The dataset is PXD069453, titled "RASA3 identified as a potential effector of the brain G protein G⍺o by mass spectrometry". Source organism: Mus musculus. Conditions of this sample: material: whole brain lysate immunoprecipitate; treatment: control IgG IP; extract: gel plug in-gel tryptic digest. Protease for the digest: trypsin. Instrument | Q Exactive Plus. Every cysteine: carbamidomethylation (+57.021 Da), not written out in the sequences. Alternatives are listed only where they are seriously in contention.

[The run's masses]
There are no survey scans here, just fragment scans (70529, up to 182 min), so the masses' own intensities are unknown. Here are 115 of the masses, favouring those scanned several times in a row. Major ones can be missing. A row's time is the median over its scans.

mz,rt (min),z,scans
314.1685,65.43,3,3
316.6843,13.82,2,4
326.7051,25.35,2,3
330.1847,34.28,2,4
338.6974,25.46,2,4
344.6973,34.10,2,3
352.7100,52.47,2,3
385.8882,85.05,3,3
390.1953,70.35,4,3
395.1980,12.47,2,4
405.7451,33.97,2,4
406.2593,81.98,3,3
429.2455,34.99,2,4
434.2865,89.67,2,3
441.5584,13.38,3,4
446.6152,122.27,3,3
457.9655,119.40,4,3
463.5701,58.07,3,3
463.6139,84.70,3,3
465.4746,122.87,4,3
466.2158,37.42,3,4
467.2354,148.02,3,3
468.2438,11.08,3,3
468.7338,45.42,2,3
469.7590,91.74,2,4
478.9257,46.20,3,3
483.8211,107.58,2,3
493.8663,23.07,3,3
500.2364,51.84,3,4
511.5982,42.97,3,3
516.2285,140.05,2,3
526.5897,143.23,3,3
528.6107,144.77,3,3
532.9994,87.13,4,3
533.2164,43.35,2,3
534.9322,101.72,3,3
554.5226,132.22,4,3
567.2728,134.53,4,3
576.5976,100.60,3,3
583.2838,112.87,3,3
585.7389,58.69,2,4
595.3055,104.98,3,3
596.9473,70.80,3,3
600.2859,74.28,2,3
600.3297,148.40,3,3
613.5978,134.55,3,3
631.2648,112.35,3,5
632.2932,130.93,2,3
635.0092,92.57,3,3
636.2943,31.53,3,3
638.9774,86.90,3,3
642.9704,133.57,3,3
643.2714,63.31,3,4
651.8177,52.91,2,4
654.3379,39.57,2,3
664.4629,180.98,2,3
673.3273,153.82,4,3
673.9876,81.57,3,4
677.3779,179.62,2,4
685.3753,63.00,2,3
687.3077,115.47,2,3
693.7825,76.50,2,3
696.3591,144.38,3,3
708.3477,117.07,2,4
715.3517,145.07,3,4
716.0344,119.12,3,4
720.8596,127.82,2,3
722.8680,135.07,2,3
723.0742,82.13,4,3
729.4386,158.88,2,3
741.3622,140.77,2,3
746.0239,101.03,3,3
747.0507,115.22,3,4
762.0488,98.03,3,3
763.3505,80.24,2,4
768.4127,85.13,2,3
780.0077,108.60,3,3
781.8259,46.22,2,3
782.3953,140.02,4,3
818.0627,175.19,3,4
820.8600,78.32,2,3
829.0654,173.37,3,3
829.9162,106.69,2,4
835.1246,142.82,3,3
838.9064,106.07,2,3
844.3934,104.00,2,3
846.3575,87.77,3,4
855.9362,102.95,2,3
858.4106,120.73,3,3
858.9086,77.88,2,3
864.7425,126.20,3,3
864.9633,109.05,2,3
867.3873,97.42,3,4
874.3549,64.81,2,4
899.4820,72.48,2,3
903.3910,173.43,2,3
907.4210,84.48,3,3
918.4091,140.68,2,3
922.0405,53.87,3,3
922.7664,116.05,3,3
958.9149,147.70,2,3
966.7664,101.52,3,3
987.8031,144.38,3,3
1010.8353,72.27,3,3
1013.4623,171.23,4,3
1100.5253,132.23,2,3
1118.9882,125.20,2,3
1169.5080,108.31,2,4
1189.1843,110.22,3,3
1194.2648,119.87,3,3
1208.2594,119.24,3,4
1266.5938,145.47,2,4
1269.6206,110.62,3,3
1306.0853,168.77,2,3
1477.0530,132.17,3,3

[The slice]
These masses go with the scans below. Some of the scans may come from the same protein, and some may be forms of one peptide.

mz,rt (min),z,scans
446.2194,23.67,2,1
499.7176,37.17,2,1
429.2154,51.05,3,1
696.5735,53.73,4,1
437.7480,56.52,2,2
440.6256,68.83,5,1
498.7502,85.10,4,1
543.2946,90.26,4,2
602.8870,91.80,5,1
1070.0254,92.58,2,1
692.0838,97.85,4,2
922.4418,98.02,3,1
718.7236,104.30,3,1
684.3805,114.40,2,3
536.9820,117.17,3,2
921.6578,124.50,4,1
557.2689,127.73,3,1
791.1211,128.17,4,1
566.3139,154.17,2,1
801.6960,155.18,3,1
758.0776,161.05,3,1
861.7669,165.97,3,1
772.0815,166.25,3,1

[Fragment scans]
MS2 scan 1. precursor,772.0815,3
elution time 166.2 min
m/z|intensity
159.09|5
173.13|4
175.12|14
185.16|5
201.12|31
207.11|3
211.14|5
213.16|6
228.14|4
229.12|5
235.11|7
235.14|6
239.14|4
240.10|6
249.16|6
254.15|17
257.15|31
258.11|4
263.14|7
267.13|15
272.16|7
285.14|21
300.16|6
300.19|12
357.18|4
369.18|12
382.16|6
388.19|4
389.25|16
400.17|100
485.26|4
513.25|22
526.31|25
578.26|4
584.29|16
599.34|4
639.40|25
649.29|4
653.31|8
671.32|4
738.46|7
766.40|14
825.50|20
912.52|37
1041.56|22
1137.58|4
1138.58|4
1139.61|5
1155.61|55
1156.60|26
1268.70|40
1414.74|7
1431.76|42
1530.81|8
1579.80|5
Fragment ions: 175.12: y1 +R | 389.25: y3 +TL | 526.31: y4 +H | 639.40: y5 +L | 738.46: y6 +V | 825.50: y7 +S | 912.52: y8 +S | 1041.56: y9 +E | 1155.61: y10 +N | 1268.70: y11 +L | 1431.76: y12 +Y | 1530.81: y13 +V | 285.14: b2 +[Acetyl]-LE | 400.17: b3 +D | 513.25: b4 +L | 584.29: b5 +A | 671.32: b6 +S | 1137.58: y10-H2O | 1138.58: y10-NH3 | 1414.74: y12-NH3 | 267.13: b2-H2O | 382.16: b3-H2O | 653.31: b6-H2O | 257.15: a2 | 485.26: a4 | 766.40: p-NH3+++ | 173.13: internal SL-CO | 185.16: internal LV-CO | 201.12: internal SL | 213.16: internal LV | 228.14: internal LN | 229.12: internal DL | 235.14: internal VY-CO | 254.15: internal LAS-H2O | 263.14: internal VY | 272.16: internal LAS | 300.16: internal DLA | 300.19: internal SLV | 357.18: internal LNE
Sequence: [Acetyl]-LEDLASLVYLNESSVLHTLR (high)
Protein: Unconventional myosin-XVIIIa (Myo18a, Q9JMH9)

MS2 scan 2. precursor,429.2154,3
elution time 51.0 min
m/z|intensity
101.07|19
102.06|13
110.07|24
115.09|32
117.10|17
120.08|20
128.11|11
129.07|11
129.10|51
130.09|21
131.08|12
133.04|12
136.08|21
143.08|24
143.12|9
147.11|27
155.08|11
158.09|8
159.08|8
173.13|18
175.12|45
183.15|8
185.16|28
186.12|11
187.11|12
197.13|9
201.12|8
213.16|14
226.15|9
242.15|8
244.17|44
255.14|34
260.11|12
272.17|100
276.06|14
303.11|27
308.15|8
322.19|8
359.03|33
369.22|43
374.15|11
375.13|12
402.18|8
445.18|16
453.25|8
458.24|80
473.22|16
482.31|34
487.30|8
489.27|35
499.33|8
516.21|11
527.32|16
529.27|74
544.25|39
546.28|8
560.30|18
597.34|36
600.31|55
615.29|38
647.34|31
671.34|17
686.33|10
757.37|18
Fragment ions: 175.12: y1 +R | 272.17: y2 +P | 458.24: y4 +GE | 529.27: y5 +A | 600.31: y6 +A | 671.34: y7 +A | 303.11: b3 +CAA | 402.18: b4 +V | 473.22: b5 +A | 544.25: b6 +A | 615.29: b7 +A | 686.33: b8 +A | 757.37: b9 +A | 158.09: y1-NH3 | 255.14: y2-NH3 | 133.04: a1 | 101.07: internal AG-CO | 115.09: internal AA-CO | 129.07: internal AG | 143.08: internal AA | 242.15: internal AAV | 102.06: Imm-E
Sequence: CAAVAAAAAAGEPR (very high)
Protein: Inositol-trisphosphate 3-kinase A (Itpka, Q8R071)
Probable second peptide in the scan: GKEIVLSAGSTPK, charge 3, m/z 429.58; its peaks: 147.11: y1 | 186.12: b2 | 244.17: y2 | 489.27: y5 | 527.32: b5 | 560.30: y6 | 647.34: y7

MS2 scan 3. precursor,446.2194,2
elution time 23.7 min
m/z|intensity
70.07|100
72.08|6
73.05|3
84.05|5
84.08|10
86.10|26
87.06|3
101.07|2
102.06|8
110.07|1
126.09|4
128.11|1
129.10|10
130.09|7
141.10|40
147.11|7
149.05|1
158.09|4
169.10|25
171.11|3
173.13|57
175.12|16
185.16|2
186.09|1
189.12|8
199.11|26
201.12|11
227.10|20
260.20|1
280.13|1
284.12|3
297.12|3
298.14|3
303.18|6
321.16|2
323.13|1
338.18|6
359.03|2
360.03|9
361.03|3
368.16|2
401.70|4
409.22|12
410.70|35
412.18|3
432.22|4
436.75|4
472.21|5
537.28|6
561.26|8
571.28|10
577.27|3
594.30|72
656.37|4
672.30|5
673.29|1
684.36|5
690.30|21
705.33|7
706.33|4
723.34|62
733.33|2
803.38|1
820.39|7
Fragment ions: 175.12: y1 +R | 338.18: y2 +Y | 409.22: y3 +A | 537.28: y4 +Q | 594.30: y5 +G | 723.34: y6 +E | 820.39: y7 +P | 410.70: y7++ | 169.10: b2 +AP | 298.14: b3 +E | 158.09: y1-NH3 | 321.16: y2-NH3 | 577.27: y5-NH3 | 705.33: y6-H2O | 803.38: y7-NH3 | 401.70: y7-H2O++ | 280.13: b3-H2O | 141.10: a2 | 186.09: internal GQ | 199.11: internal PE-CO | 227.10: internal PE | 284.12: internal PEG | 412.18: internal PEGQ | 70.07: Imm-P | 84.05: Imm-E-H2O | 101.07: Imm-Q | 102.06: Imm-E
Sequence: APEGQAYR (very high)
Protein: Unconventional myosin-XVIIIa (Myo18a, Q9JMH9)

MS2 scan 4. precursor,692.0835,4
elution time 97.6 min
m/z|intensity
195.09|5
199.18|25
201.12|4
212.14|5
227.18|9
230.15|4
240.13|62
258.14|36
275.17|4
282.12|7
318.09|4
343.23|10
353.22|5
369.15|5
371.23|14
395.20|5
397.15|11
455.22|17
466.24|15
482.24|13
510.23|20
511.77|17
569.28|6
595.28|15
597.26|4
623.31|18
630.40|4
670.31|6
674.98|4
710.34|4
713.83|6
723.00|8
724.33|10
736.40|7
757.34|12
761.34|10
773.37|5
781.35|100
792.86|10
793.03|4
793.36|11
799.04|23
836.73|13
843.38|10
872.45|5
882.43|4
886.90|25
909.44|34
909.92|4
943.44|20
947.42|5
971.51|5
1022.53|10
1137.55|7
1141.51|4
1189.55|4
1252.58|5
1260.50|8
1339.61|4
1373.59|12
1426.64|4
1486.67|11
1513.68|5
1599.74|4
Fragment ions: 466.24: y4 | 595.28: y5 +E | 724.33: y6 +E | 781.35: y7 +G | 909.44: y8 +K | 455.22: y8++ | 1022.53: y9 +L | 511.77: y9++ | 1137.55: y10 +D | 569.28: y10++ | 1252.58: y11 +D | 1339.61: y12 +S | 670.31: y12++ | 1426.64: y13 +S | 713.83: y13++ | 1513.68: y14 +S | 757.34: y14++ | 792.86: y15++ +A | 843.38: y16++ +T | 886.90: y17++ +S | 943.44: y18++ +L | 674.98: y19+++ +H | 723.00: y21+++ +SG | 1141.51: y22++ +D | 761.34: y22+++ | 799.04: y23+++ +L | 836.73: y24+++ +I | 258.14: b3 +GSI | 371.23: b4 +I | 240.13: b3-H2O | 353.22: b4-H2O | 230.15: a3 | 343.23: a4 | 195.09: internal GH | 199.18: internal II-CO | 201.12: internal SI | 227.18: internal II | 282.12: internal SGH | 318.09: internal SDD | 395.20: internal SGHL | 397.15: internal DSGH | 793.36: y15++ isotope
Sequence: GSIILDSGHLSTASSSDDLKGEEGSFR (very high)
Protein: Unconventional myosin-XVIIIa (Myo18a, Q9JMH9)

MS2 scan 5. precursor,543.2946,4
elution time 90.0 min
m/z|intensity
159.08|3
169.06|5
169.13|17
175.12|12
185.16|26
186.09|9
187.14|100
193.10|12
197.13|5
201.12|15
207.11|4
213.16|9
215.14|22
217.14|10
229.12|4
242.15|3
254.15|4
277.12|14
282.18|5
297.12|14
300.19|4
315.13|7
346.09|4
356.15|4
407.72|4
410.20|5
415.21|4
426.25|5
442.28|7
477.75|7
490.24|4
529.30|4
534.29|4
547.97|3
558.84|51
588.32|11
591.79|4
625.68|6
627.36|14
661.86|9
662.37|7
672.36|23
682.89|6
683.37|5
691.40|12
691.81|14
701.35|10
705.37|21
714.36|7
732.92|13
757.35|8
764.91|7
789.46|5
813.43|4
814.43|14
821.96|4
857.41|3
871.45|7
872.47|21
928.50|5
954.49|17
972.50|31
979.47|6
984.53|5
Fragment ions: 175.12: y1 +R | 426.25: y4 +PGP | 558.84: y11++ | 627.36: y12++ +H | 691.40: y13++ +Q | 764.91: y14++ +M[Oxidation] | 547.97: y15+++ +L | 215.14: b2 +TL | 662.37: y6-NH3 | 682.89: y13-NH3++ | 732.92: y14-CH4SO++ | 197.13: b2-H2O | 187.14: a2 | 297.12: internal EGQ-H2O | 315.13: internal EGQ
Sequence: TLEGQLM[Oxidation]QHPGLGIPRPGPR (high)
Protein: Unconventional myosin-XVIIIa (Myo18a, Q9JMH9)

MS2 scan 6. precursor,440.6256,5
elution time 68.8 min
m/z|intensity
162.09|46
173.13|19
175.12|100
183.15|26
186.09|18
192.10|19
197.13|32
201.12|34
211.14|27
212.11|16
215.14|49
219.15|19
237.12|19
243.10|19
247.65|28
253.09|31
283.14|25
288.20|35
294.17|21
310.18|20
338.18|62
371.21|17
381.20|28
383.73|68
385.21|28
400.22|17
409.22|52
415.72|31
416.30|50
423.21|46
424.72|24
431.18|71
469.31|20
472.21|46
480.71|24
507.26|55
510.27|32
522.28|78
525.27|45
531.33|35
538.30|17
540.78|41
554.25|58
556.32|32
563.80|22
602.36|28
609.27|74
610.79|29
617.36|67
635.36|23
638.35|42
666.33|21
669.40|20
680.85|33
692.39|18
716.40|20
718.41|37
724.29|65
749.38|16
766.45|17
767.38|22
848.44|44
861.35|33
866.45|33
Fragment ions: 175.12: y1 +R | 472.21: y3 +CH | 609.27: y4 +H | 724.29: y5 +D | 861.35: y6 +H | 431.18: y6++ | 480.71: y7++ +V | 554.25: y8++ +F | 610.79: y9++ +L | 294.17: b2 +RH | 423.21: b3 +E | 212.11: b3++ | 522.28: b4 +V | 635.36: b5 +I | 692.39: b6 +G | 866.45: b8 +SS | 338.18: b6-NH3++ | 381.20: b7-H2O++ | 848.44: b8-H2O | 424.72: b8-H2O++ | 173.13: internal SL-CO | 201.12: internal SL | 253.09: internal HD
Sequence: RHEVIGSSLLFVHDHCHR (very high)
Protein: Inositol-trisphosphate 3-kinase A (Itpka, Q8R071)

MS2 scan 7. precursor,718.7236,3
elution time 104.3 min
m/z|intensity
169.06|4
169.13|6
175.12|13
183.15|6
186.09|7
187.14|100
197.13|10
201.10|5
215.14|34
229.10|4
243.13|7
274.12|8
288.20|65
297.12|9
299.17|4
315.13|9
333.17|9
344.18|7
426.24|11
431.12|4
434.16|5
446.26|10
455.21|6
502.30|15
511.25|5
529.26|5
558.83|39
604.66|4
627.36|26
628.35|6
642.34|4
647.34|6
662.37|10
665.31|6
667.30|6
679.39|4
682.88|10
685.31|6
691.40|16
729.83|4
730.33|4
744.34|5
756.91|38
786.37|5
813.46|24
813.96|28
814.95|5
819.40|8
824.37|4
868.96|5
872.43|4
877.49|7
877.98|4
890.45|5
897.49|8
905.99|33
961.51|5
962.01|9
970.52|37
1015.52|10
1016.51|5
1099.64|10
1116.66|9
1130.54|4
Relative to scan 5, the neutral mass is about 16.00 Da lighter. The peaks in common include scan 5's b2, y1, y4, y11++, y12++ and y13++. Moved by the same mass, divided by the ion's charge: scan 5's y14++ to 756.91.
Fragment ions: 175.12: y1 +R | 426.24: y4 +PGP | 1116.66: y11 | 558.83: y11++ | 627.36: y12++ +H | 691.40: y13++ +Q | 756.91: y14++ +M | 813.46: y15++ +L | 877.49: y16++ +Q | 905.99: y17++ +G | 970.52: y18++ +E | 647.34: y18+++ | 215.14: b2 +TL | 344.18: b3 +E | 529.26: b5 +GQ | 662.37: y6-NH3 | 1099.64: y11-NH3 | 682.88: y13-NH3++ | 897.49: y17-NH3++ | 961.51: y18-H2O++ | 962.01: y18-NH3++ | 197.13: b2-H2O | 511.25: b5-H2O | 187.14: a2 | 186.09: internal GQ | 243.13: internal LE | 297.12: internal EGQ-H2O | 299.17: internal GQL | 315.13: internal EGQ | 813.96: y15++ isotope
Sequence: TLEGQLMQHPGLGIPRPGPR (very high)
Protein: Unconventional myosin-XVIIIa (Myo18a, Q9JMH9)

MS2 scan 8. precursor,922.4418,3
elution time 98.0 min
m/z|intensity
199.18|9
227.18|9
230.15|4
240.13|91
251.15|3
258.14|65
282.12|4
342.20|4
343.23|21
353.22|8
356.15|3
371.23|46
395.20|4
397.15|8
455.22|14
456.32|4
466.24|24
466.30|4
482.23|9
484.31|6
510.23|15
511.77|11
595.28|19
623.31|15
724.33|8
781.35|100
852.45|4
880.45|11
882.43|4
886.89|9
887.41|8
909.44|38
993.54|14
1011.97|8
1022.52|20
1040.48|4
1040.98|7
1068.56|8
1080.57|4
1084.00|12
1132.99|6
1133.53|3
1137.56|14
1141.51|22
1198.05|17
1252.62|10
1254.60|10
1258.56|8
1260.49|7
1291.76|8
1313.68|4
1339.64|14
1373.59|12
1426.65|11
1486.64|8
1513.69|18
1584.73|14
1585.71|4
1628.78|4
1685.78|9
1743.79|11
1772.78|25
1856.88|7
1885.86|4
The same neutral mass as scan 4, in a different charge state and at about the same time. Recurring here: scan 4's y8++, y9, y9++, y10, y13, y14, y17++ and y22++.
Fragment ions: 466.24: y4 | 595.28: y5 +E | 724.33: y6 +E | 781.35: y7 +G | 909.44: y8 +K | 455.22: y8++ | 1022.52: y9 +L | 511.77: y9++ | 1137.56: y10 +D | 1426.65: y13 +SSD | 1513.69: y14 +S | 1584.73: y15 +A | 1685.78: y16 +T | 1772.78: y17 +S | 886.89: y17++ | 1885.86: y18 +L | 1011.97: y19++ +H | 1040.48: y20++ +G | 1084.00: y21++ +S | 1141.51: y22++ +D | 1198.05: y23++ +L | 1254.60: y24++ +I | 258.14: b3 +GSI | 371.23: b4 +I | 484.31: b5 +L | 880.45: b9 | 993.54: b10 +L | 1080.57: b11 +S | 1628.78: b17 | 1743.79: b18 +D | 1856.88: b19 +L | 1132.99: y22-NH3++ | 240.13: b3-H2O | 353.22: b4-H2O | 466.30: b5-H2O | 230.15: a3 | 343.23: a4 | 456.32: a5 | 852.45: a9 | 199.18: internal II-CO | 227.18: internal II | 251.15: internal HL | 282.12: internal SGH | 342.20: internal ILD | 395.20: internal SGHL | 397.15: internal DSGH | 1040.98: y20++ isotope
Sequence: GSIILDSGHLSTASSSDDLKGEEGSFR (very high)
Protein: Unconventional myosin-XVIIIa (Myo18a, Q9JMH9)

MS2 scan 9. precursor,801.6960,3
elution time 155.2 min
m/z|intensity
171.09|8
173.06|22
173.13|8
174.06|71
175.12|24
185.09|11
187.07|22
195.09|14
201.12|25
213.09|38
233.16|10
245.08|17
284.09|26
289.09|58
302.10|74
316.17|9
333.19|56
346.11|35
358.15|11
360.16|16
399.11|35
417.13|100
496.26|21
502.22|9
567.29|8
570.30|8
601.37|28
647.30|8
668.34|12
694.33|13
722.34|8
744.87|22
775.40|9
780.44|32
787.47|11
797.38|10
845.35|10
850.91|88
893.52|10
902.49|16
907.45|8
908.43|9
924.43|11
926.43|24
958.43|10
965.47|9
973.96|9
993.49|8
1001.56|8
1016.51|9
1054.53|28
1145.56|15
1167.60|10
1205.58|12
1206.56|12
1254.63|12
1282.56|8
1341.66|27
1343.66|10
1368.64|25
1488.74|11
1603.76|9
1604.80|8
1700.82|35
Fragment ions: 333.19: y2 +WK | 496.26: y3 +Y | 567.29: y4 +A | 668.34: y5 +T | 797.38: y6 +E | 926.43: y7 +E | 1054.53: y8 +K | 1167.60: y9 +L | 1254.63: y10 +S | 1341.66: y11 +S | 1488.74: y12 +F | 744.87: y12++ | 1603.76: y13 +D | 1700.82: y14 +P | 850.91: y14++ | 907.45: y15++ +I | 174.06: b1 +[Acetyl]-M | 289.09: b2 +D | 346.11: b3 +G | 316.17: y2-NH3 | 173.06: internal DG | 173.13: internal SL-CO | 185.09: internal PD-CO | 187.07: internal GE | 201.12: internal SL | 213.09: internal PD | 245.08: internal ED | 284.09: internal DGE-H2O | 302.10: internal DGE | 360.16: internal PDF | 417.13: internal DGED | 647.30: internal PDFSSL
Sequence: [Acetyl]-MDGEDIPDFSSLKEETAYWK (very high)
Protein: Nuclear distribution protein nudE-like 1 (Ndel1, Q9ERR1)

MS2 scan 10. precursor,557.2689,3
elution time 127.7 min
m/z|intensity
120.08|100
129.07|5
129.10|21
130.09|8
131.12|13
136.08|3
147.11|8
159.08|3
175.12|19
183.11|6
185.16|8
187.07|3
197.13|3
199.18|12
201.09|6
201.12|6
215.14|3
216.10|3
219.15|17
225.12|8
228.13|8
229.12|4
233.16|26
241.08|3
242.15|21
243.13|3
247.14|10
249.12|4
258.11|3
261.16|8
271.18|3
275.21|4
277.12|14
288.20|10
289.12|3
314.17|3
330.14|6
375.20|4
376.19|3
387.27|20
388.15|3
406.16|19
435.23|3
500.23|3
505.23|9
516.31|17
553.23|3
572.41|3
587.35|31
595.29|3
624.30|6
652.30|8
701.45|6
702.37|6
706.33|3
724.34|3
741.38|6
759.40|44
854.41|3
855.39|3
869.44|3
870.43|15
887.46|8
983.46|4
Fragment ions: 175.12: y1 +R | 288.20: y2 +L | 387.27: y3 +V | 516.31: y4 +E | 587.35: y5 +A | 702.37: y6 +D | 759.40: y7 +G | 887.46: y8 +Q | 247.14: b2 +VF | 376.19: b3 +E | 505.23: b4 +E | 652.30: b5 +F | 271.18: y2-NH3 | 869.44: y8-H2O | 870.43: y8-NH3 | 435.23: y8-H2O++ | 219.15: a2 | 624.30: a5 | 159.08: internal DA-CO | 187.07: internal DA | 201.09: internal AE | 201.12: internal EV-CO | 229.12: internal EV | 249.12: internal FE-CO | 277.12: internal FE | 388.15: internal FEE-H2O | 406.16: internal FEE | 553.23: internal FEEF | 120.08: Imm-F
Sequence: VFEEFMQGDAEVLR (very high)
Protein: Inositol-trisphosphate 3-kinase A (Itpka, Q8R071)

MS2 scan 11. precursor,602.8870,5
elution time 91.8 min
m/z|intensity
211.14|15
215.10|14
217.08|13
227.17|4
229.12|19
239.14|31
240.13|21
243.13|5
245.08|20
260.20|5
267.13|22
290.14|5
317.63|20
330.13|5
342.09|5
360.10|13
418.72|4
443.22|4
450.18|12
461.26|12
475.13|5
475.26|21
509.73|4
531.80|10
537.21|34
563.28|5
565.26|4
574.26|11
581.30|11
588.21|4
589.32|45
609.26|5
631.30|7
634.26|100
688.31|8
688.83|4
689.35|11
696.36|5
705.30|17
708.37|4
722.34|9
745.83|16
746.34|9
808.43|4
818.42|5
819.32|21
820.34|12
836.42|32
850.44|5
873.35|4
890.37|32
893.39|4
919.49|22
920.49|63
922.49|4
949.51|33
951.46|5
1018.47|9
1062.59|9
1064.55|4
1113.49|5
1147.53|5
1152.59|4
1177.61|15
Fragment ions: 290.14: y2 +DR | 450.18: y3 +C | 537.21: y4 +S | 634.26: y5 +P | 317.63: y5++ | 705.30: y6 +A | 890.37: y8 +AN | 1018.47: y9 +K | 509.73: y9++ | 1147.53: y10 +E | 574.26: y10++ | 688.31: y12++ +DI | 745.83: y13++ +D | 708.37: b6 | 836.42: b8 +GA | 418.72: b8++ | 949.51: b9 +I | 475.26: b9++ | 1062.59: b10 +L | 531.80: b10++ | 1177.61: b11 +D | 589.32: b11++ | 696.36: b13++ +VD | 217.08: y3-NH3++ | 873.35: y8-NH3 | 565.26: y10-H2O++ | 211.14: b2-NH3 | 818.42: b8-H2O | 808.43: a8 | 215.10: internal DV | 227.17: internal IL | 229.12: internal LD | 243.13: internal IE | 245.08: internal DE | 330.13: internal DVD | 342.09: internal DED-H2O | 360.10: internal DED | 475.13: internal DEDD
Sequence: VKLDHDGAILDVDEDDIEKANAPSCDR (very high)
Protein: Unconventional myosin-XVIIIa (Myo18a, Q9JMH9)

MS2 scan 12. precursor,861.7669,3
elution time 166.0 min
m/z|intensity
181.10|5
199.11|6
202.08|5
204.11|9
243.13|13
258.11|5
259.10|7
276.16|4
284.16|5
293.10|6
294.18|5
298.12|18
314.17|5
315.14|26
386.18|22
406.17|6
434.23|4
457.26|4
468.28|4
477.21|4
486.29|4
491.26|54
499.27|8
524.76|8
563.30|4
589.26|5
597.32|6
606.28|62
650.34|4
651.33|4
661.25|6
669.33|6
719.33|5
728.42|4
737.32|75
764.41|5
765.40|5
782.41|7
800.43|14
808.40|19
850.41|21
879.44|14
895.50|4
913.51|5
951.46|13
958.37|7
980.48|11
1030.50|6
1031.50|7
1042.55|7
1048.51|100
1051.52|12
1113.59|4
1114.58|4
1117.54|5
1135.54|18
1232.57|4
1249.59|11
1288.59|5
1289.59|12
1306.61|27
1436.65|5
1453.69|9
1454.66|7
Fragment ions: 276.16: y2 +TR | 434.23: y4 +SA | 491.26: y5 +G | 606.28: y6 +N[Deamidated] | 315.14: b2 +WQ | 386.18: b3 +A | 499.27: b4 +L | 800.43: b7 +STL | 913.51: b8 +L | 1042.55: b9 +E | 1113.59: b10 +A | 589.26: y6-NH3 | 298.12: b2-NH3 | 669.33: b6-H2O | 782.41: b7-H2O | 895.50: b8-H2O | 259.10: internal GNS | 314.17: internal LEA | 406.17: internal FGNS | 457.26: internal TLLE | 1114.58: b10 isotope
Sequence: WQALSTLLEAFGNSPTIM[Oxidation]N[Deamidated]GSATR via the M+1 peak (high)
Protein: Unconventional myosin-XVIIIa (Myo18a, Q9JMH9)

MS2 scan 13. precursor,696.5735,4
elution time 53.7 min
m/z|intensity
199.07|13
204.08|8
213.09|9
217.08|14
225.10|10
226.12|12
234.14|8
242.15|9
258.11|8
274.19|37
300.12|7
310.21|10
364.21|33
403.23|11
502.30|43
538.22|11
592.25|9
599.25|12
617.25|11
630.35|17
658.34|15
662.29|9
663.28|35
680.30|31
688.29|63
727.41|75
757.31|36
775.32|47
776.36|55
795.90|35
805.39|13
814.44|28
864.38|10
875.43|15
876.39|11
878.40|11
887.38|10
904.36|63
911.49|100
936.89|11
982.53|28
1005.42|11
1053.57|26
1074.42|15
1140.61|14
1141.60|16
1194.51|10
Fragment ions: 274.19: y2 +VR | 403.23: y3 +E | 502.30: y4 +V | 630.35: y5 +Q | 727.41: y6 +P | 364.21: y6++ | 814.44: y7 +S | 911.49: y8 +P | 982.53: y9 +A | 1053.57: y10 +A | 1140.61: y11 +S | 795.90: y15++ | 617.25: b5 | 688.29: b6 +A | 775.32: b7 +S | 904.36: b8 +E | 1005.42: b9 +T | 936.89: b18++ | 599.25: b5-H2O | 300.12: b5-H2O++ | 757.31: b7-H2O | 1074.42: b10-H2O | 199.07: internal ES-H2O | 217.08: internal ES | 225.10: internal HS | 226.12: internal PQ | 538.22: internal PSEHS
Sequence: [Acetyl]-SRDESASETSTPSEHSAAPSPQVEVR (high)
Protein: Unconventional myosin-XVIIIa (Myo18a, Q9JMH9)

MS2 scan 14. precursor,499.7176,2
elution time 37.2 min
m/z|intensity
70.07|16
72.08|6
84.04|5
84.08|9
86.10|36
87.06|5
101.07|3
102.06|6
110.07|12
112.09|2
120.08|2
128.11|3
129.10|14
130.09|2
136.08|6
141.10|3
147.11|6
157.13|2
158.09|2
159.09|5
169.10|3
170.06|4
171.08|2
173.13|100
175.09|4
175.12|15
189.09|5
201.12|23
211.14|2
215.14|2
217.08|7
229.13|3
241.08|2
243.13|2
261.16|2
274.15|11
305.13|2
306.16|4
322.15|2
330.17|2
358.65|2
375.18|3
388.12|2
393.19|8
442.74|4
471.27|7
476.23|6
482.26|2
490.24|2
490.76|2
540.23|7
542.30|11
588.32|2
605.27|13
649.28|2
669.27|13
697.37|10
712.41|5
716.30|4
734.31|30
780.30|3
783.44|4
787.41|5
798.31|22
Fragment ions: 175.12: y1 +R | 306.16: y2 +M | 393.19: y3 +S | 540.23: y4 +M[Oxidation] | 669.27: y5 +E | 798.31: y6 +E | 201.12: b2 +SL | 330.17: b3 +E | 158.09: y1-NH3 | 375.18: y3-H2O | 476.23: y4-CH4SO | 605.27: y5-CH4SO | 734.31: y6-CH4SO | 780.30: y6-H2O | 173.13: a2 | 215.14: internal LE-CO | 243.13: internal LE | 84.04: Imm-E-H2O | 86.10: Imm-L/I | 102.06: Imm-E | 112.09: Imm-R-NH3
Sequence: SLEEM[Oxidation]SMR (very high)
Protein: Unconventional myosin-XVIIIa (Myo18a, Q9JMH9)
Probable second peptide in the scan: SEAGLAGAPAR, charge 2, m/z 500.26; its peaks: 217.08: b2 | 471.27: y5 | 542.30: y6 | 712.41: y8 | 783.44: y9

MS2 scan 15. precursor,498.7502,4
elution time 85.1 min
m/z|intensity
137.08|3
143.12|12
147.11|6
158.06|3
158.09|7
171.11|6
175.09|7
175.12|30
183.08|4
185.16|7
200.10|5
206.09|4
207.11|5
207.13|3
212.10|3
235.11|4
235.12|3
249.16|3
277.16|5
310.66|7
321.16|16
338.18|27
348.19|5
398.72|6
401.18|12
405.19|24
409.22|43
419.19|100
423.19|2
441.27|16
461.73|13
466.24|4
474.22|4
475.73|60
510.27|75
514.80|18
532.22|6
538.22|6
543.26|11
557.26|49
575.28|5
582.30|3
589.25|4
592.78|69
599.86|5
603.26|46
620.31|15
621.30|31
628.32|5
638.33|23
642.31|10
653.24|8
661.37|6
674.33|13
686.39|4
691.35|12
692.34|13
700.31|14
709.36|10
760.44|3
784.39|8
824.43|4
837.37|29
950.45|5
Fragment ions: 175.12: y1 +R | 338.18: y2 +Y | 409.22: y3 +A | 510.27: y4 +T | 638.33: y5 +Q | 709.36: y6 +A | 401.18: b3 +RED | 532.22: b4 +M | 603.26: b5 +A | 700.31: b6 +P | 837.37: b7 +H | 419.19: b7++ | 950.45: b8 +I | 475.73: b8++ | 557.26: b9++ +Y | 592.78: b10++ +A | 642.31: b11++ +V | 158.09: y1-NH3 | 321.16: y2-NH3 | 620.31: y5-H2O | 621.30: y5-NH3 | 310.66: y5-H2O++ | 691.35: y6-H2O | 692.34: y6-NH3 | 143.12: internal AV-CO | 171.11: internal AV | 200.10: internal AQ | 207.11: internal YA-CO | 207.13: internal PH-CO | 235.11: internal YA | 235.12: internal PH | 249.16: internal IY-CO | 277.16: internal IY | 348.19: internal IYA | 582.30: internal PHIYA
Sequence: REDMAPHIYAVAQTAYR (very high)
Protein: Unconventional myosin-XVIIIa (Myo18a, Q9JMH9)

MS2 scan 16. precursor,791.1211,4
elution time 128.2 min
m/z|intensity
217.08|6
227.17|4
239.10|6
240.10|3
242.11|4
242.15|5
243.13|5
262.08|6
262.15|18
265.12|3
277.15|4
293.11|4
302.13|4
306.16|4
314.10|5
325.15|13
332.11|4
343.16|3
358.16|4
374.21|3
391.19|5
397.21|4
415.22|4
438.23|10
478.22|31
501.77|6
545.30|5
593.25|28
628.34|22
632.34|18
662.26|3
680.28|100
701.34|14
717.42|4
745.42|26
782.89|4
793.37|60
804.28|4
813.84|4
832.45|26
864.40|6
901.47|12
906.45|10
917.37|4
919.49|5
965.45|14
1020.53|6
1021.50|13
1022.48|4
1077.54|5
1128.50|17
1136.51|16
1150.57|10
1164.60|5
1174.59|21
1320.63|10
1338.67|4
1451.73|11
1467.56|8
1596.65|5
Fragment ions: 262.15: y2 +SR | 391.19: y3 +E | 478.22: y4 +S | 593.25: y5 +D | 680.28: y6 +S | 793.37: y7 +L | 906.45: y8 +L | 1136.51: y10 +DD | 1596.65: y14 | 545.30: b5 | 632.34: b6 +S | 745.42: b7 +L | 832.45: b8 +S | 919.49: b9 +S | 1020.53: b10 +T | 1077.54: b11 +G | 1164.60: b12 +S | 1451.73: b15 +SSL | 901.47: b9-H2O | 501.77: b10-H2O++ | 1320.63: b14-H2O | 717.42: a7 | 217.08: internal SE | 227.17: internal LL | 243.13: internal LE | 314.10: internal EDS-H2O | 332.11: internal EDS | 358.16: internal LED
Sequence: RLSTSSLSSTGSSSLLEDSEDDLLSDSESR via the M+1 peak (very high)
Protein: Inositol-trisphosphate 3-kinase A (Itpka, Q8R071)

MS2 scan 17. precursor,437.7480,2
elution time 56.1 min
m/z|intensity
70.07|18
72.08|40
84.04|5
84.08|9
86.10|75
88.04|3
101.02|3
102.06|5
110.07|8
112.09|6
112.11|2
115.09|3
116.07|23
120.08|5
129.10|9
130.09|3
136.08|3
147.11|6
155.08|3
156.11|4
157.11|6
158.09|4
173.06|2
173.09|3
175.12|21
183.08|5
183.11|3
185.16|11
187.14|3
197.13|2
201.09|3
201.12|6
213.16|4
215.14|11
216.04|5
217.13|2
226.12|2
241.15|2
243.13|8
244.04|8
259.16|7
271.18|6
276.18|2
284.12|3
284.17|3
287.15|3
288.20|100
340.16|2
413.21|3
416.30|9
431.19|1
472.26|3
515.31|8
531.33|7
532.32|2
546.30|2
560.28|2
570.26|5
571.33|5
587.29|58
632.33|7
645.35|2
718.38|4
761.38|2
Fragment ions: 175.12: y1 +R | 288.20: y2 +L | 718.38: y6 | 472.26: b4 | 587.29: b5 +D | 157.11: y1-H2O | 158.09: y1-NH3 | 271.18: y2-NH3 | 287.15: b2-NH3 | 570.26: b5-NH3 | 276.18: a2 | 284.12: internal PAD | 431.19: internal FPAD | 70.07: Imm-P | 86.10: Imm-L/I | 88.04: Imm-D | 112.09: Imm-R-NH3 | 120.08: Imm-F
Sequence: RFPADLR (very high)
Protein: Unconventional myosin-XVIIIa (Myo18a, Q9JMH9)

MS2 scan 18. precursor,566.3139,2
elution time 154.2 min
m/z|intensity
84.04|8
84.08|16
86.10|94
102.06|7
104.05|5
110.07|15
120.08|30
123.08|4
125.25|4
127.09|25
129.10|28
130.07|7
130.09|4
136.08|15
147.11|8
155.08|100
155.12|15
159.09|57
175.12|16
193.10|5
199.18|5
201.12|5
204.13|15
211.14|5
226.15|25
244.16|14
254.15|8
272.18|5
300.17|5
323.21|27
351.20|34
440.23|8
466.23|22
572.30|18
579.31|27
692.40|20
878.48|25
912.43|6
Fragment ions: 147.11: y1 +K | 204.13: y2 +G | 351.20: y3 +F | 466.23: y4 +D | 579.31: y5 +I | 692.40: y6 +L | 878.48: y7 +W | 155.08: b2 +[Delta:H(2)C(2)]-AG | 254.15: b3 +V | 440.23: b4 +W | 129.10: y1-H2O | 130.09: y1-NH3 | 127.09: a2 | 226.15: a3 | 272.18: internal WL-CO | 300.17: internal WL | 84.08: Imm-K-NH3 | 86.10: Imm-L/I | 120.08: Imm-F | 159.09: Imm-W
Sequence: [Delta:H(2)C(2)]-AGVWLIDFGK (high)
Protein: Inositol-trisphosphate 3-kinase A (Itpka, Q8R071)

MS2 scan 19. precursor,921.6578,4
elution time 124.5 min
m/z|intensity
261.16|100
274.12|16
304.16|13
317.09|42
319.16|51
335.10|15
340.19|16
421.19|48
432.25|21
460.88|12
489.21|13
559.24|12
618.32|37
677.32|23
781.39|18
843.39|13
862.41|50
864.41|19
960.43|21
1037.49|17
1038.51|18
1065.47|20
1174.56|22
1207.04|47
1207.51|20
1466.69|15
Fragment ions: 319.16: y3 +DGK | 432.25: y4 +L | 618.32: y5 +W | 781.39: y6 +Y | 1037.49: y8 +QQ | 1174.56: y9 +H | 843.39: y14++ | 261.16: b2 +FL | 421.19: b3 +C | 274.12: internal LC | 317.09: internal CSS-H2O | 335.10: internal CSS | 340.19: internal PLE
Sequence: FLCSSPLEAEHPADGPECGYGSFHQQYWLDGK via the M+1 peak (high)
Protein: Arginyl-tRNA--protein transferase 1 (Ate1, Q9Z2A5)

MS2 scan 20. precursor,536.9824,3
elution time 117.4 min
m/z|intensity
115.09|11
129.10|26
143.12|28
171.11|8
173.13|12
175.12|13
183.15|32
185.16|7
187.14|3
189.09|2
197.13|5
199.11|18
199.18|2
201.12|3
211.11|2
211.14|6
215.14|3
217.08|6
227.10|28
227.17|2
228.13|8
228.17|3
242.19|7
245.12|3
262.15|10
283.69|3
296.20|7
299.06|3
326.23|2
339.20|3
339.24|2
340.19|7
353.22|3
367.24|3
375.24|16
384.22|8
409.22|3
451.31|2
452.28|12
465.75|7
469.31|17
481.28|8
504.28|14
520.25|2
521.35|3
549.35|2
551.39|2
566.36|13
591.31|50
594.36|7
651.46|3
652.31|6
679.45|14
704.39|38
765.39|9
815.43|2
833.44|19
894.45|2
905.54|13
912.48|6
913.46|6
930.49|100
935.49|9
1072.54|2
Fragment ions: 175.12: y1 +R | 262.15: y2 +S | 375.24: y3 +L | 504.28: y4 +E | 591.31: y5 +S | 704.39: y6 +L | 833.44: y7 +E | 930.49: y8 +P | 465.75: y8++ | 242.19: b2 +LK | 469.31: b4 +VQ | 566.36: b5 +P | 283.69: b5++ | 679.45: b6 +I | 905.54: b8 +PE | 245.12: y2-NH3 | 815.43: y7-H2O | 912.48: y8-H2O | 913.46: y8-NH3 | 452.28: b4-NH3 | 173.13: internal LS-CO | 183.15: internal PI-CO | 189.09: internal SE-CO | 199.11: internal PE-CO | 201.12: internal LS | 211.14: internal PI | 217.08: internal SE | 227.10: internal PE | 228.13: internal VQ | 228.17: internal KV | 339.20: internal QPI | 340.19: internal IPE
Sequence: LKVQPIPELSELSR (very high)
Protein: Unconventional myosin-XVIIIa (Myo18a, Q9JMH9)

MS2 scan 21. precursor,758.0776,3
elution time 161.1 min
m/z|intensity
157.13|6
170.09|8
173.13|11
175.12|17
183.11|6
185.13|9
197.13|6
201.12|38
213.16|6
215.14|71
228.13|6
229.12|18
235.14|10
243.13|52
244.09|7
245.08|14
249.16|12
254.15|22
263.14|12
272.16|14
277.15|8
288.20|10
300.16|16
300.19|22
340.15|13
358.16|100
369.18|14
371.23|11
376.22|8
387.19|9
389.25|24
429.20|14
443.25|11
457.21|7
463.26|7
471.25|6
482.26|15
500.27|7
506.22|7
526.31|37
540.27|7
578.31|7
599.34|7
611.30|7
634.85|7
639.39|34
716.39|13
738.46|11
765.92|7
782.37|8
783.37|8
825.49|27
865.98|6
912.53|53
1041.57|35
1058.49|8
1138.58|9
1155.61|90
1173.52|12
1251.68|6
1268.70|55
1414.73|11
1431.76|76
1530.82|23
Compared with scan 1, the neutral mass is about 42.01 Da lighter. Recurring here: scan 1's y6, y7, y8, y9, y10, y11, y12 and y13. Shifted by that mass: scan 1's b2 to 243.13, b3 to 358.16, b4 to 471.25.
Fragment ions: 175.12: y1 +R | 288.20: y2 +L | 389.25: y3 +T | 526.31: y4 +H | 639.39: y5 +L | 738.46: y6 +V | 825.49: y7 +S | 912.53: y8 +S | 1041.57: y9 +E | 1155.61: y10 +N | 578.31: y10++ | 1268.70: y11 +L | 634.85: y11++ | 1431.76: y12 +Y | 716.39: y12++ | 1530.82: y13 +V | 765.92: y13++ | 865.98: y15++ +SL | 243.13: b2 +LE | 358.16: b3 +D | 471.25: b4 +L | 1138.58: y10-NH3 | 1251.68: y11-NH3 | 1414.73: y12-NH3 | 340.15: b3-H2O | 611.30: b6-H2O | 215.14: a2 | 443.25: a4 | 157.13: internal LA-CO | 173.13: internal SL-CO | 183.11: internal SL-H2O | 185.13: internal LA | 201.12: internal SL | 213.16: internal LV | 228.13: internal LN | 229.12: internal DL | 235.14: internal VY-CO | 244.09: internal NE | 245.08: internal ED | 249.16: internal YL-CO | 254.15: internal LAS-H2O | 263.14: internal VY | 272.16: internal LAS | 277.15: internal YL | 300.16: internal DLA | 300.19: internal SLV | 371.23: internal ASLV | 376.22: internal LVY | 387.19: internal DLAS | 429.20: internal EDLA | 463.26: internal SLVY
Sequence: LEDLASLVYLNESSVLHTLR (very high)
Protein: Unconventional myosin-XVIIIa (Myo18a, Q9JMH9)

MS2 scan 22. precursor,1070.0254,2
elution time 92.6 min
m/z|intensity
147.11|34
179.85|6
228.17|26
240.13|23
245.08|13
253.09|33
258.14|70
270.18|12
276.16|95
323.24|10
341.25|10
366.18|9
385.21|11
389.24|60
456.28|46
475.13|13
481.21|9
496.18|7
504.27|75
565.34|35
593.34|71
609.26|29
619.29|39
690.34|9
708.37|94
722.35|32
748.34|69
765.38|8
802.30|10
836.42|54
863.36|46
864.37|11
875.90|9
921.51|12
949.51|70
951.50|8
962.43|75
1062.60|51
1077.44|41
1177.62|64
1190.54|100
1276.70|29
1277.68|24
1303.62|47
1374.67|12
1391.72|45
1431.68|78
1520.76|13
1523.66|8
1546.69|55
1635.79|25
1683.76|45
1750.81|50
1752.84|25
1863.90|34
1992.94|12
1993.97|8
Compared with scan 11, the neutral mass is about 871.36 Da lighter. Shared peaks include that scan's b6, b8, b9, b10 and b11. Moved by the same mass: that scan's y9 to 147.11 (y1 here), y10 to 276.16 (y2 here).
Fragment ions: 147.11: y1 +K | 276.16: y2 +E | 389.24: y3 +I | 504.27: y4 +D | 619.29: y5 +D | 748.34: y6 +E | 863.36: y7 +D | 962.43: y8 +V | 1077.44: y9 +D | 1190.54: y10 +L | 1303.62: y11 +I | 1374.67: y12 +A | 1431.68: y13 +G | 1546.69: y14 +D | 1683.76: y15 +H | 228.17: b2 +VK | 341.25: b3 +L | 456.28: b4 +D | 593.34: b5 +H | 708.37: b6 +D | 765.38: b7 +G | 836.42: b8 +A | 949.51: b9 +I | 1062.60: b10 +L | 1177.62: b11 +D | 1276.70: b12 +V | 1391.72: b13 +D | 1520.76: b14 +E | 1635.79: b15 +D | 1750.81: b16 +D | 875.90: b16++ | 1863.90: b17 +I | 1992.94: b18 +E | 258.14: y2-H2O | 323.24: b3-H2O | 690.34: b6-H2O | 565.34: a5 | 921.51: a9 | 245.08: internal DE | 253.09: internal DH | 366.18: internal LDH | 475.13: internal DEDD | 481.21: internal LDHD
Sequence: VKLDHDGAILDVDEDDIEK (very high)
Protein: Unconventional myosin-XVIIIa (Myo18a, Q9JMH9)

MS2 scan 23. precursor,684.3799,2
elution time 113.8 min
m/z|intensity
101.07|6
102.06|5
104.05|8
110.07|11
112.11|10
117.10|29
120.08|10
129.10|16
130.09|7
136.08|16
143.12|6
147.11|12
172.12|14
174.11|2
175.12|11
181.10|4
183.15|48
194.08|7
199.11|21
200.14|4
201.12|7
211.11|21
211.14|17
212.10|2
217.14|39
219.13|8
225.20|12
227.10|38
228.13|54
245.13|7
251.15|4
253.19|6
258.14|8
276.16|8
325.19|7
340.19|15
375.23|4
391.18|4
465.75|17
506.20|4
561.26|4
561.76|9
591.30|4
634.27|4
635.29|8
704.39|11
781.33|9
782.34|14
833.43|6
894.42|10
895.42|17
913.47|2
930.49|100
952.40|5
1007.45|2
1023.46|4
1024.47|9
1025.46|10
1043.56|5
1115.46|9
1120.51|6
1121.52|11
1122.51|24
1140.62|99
Relative to scan 20, this peptide measures about 241.18 Da lighter. Shared peaks include scan 20's y1, y3, y5, y6, y7, y8 and y8++. Shifted by that mass: that scan's b4 to 228.13 (b2 here), b5 to 325.19 (b3 here).
Fragment ions: 175.12: y1 +R | 375.23: y3 +LS | 591.30: y5 +SE | 704.39: y6 +L | 833.43: y7 +E | 930.49: y8 +P | 465.75: y8++ | 1043.56: y9 +I | 1140.62: y10 +P | 228.13: b2 +VQ | 325.19: b3 +P | 913.47: y8-NH3 | 211.11: b2-NH3 | 200.14: a2 | 340.19: internal IPE | 101.07: Imm-Q | 102.06: Imm-E
Sequence: VQPIPELSELSR (very high)
Protein: Unconventional myosin-XVIIIa (Myo18a, Q9JMH9)

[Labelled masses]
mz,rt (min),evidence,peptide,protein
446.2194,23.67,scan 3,APEGQAYR,Myo18a
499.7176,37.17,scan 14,SLEEM[Oxidation]SMR,Myo18a
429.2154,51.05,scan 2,CAAVAAAAAAGEPR,Itpka
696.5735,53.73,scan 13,[Acetyl]-SRDESASETSTPSEHSAAPSPQVEVR,Myo18a
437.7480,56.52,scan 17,RFPADLR,Myo18a
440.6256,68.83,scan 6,RHEVIGSSLLFVHDHCHR,Itpka
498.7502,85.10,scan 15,REDMAPHIYAVAQTAYR,Myo18a
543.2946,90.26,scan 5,TLEGQLM[Oxidation]QHPGLGIPRPGPR,Myo18a
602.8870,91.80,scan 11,VKLDHDGAILDVDEDDIEKANAPSCDR,Myo18a
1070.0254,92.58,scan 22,VKLDHDGAILDVDEDDIEK,Myo18a
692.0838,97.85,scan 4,GSIILDSGHLSTASSSDDLKGEEGSFR,Myo18a
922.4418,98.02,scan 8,GSIILDSGHLSTASSSDDLKGEEGSFR,Myo18a
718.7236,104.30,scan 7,TLEGQLMQHPGLGIPRPGPR,Myo18a
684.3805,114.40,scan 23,VQPIPELSELSR,Myo18a
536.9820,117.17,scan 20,LKVQPIPELSELSR,Myo18a
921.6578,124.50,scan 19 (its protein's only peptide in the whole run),FLCSSPLEAEHPADGPECGYGSFHQQYWLDGK via the M+1 peak,Ate1 (rests on one peptide)
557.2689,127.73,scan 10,VFEEFMQGDAEVLR,Itpka
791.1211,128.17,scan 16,RLSTSSLSSTGSSSLLEDSEDDLLSDSESR via the M+1 peak,Itpka
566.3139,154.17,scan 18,[Delta:H(2)C(2)]-AGVWLIDFGK,Itpka
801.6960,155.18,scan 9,[Acetyl]-MDGEDIPDFSSLKEETAYWK,Ndel1
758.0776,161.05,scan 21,LEDLASLVYLNESSVLHTLR,Myo18a
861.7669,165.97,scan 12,WQALSTLLEAFGNSPTIM[Oxidation]N[Deamidated]GSATR via the M+1 peak,Myo18a
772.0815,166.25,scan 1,[Acetyl]-LEDLASLVYLNESSVLHTLR,Myo18a

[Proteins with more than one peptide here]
- Scans 1, 3, 4, 5, 7, 8, 11, 12, 13, 14, 15, 17, 20, 21, 22 and 23: 13 peptides of Unconventional myosin-XVIIIa (Myo18a, Q9JMH9). These scans cover residues 35-42, 88-114, 145-190, 200-206, 244-251, 305-318, 380-426, 467-483 and 532-555 of its 2050 residues.
- Scans 2, 6, 10, 16 and 18: 5 peptides of Inositol-trisphosphate 3-kinase A (Itpka, Q8R071). These scans cover residues 42-55, 117-146, 356-369 and 390-417 of its 459 residues.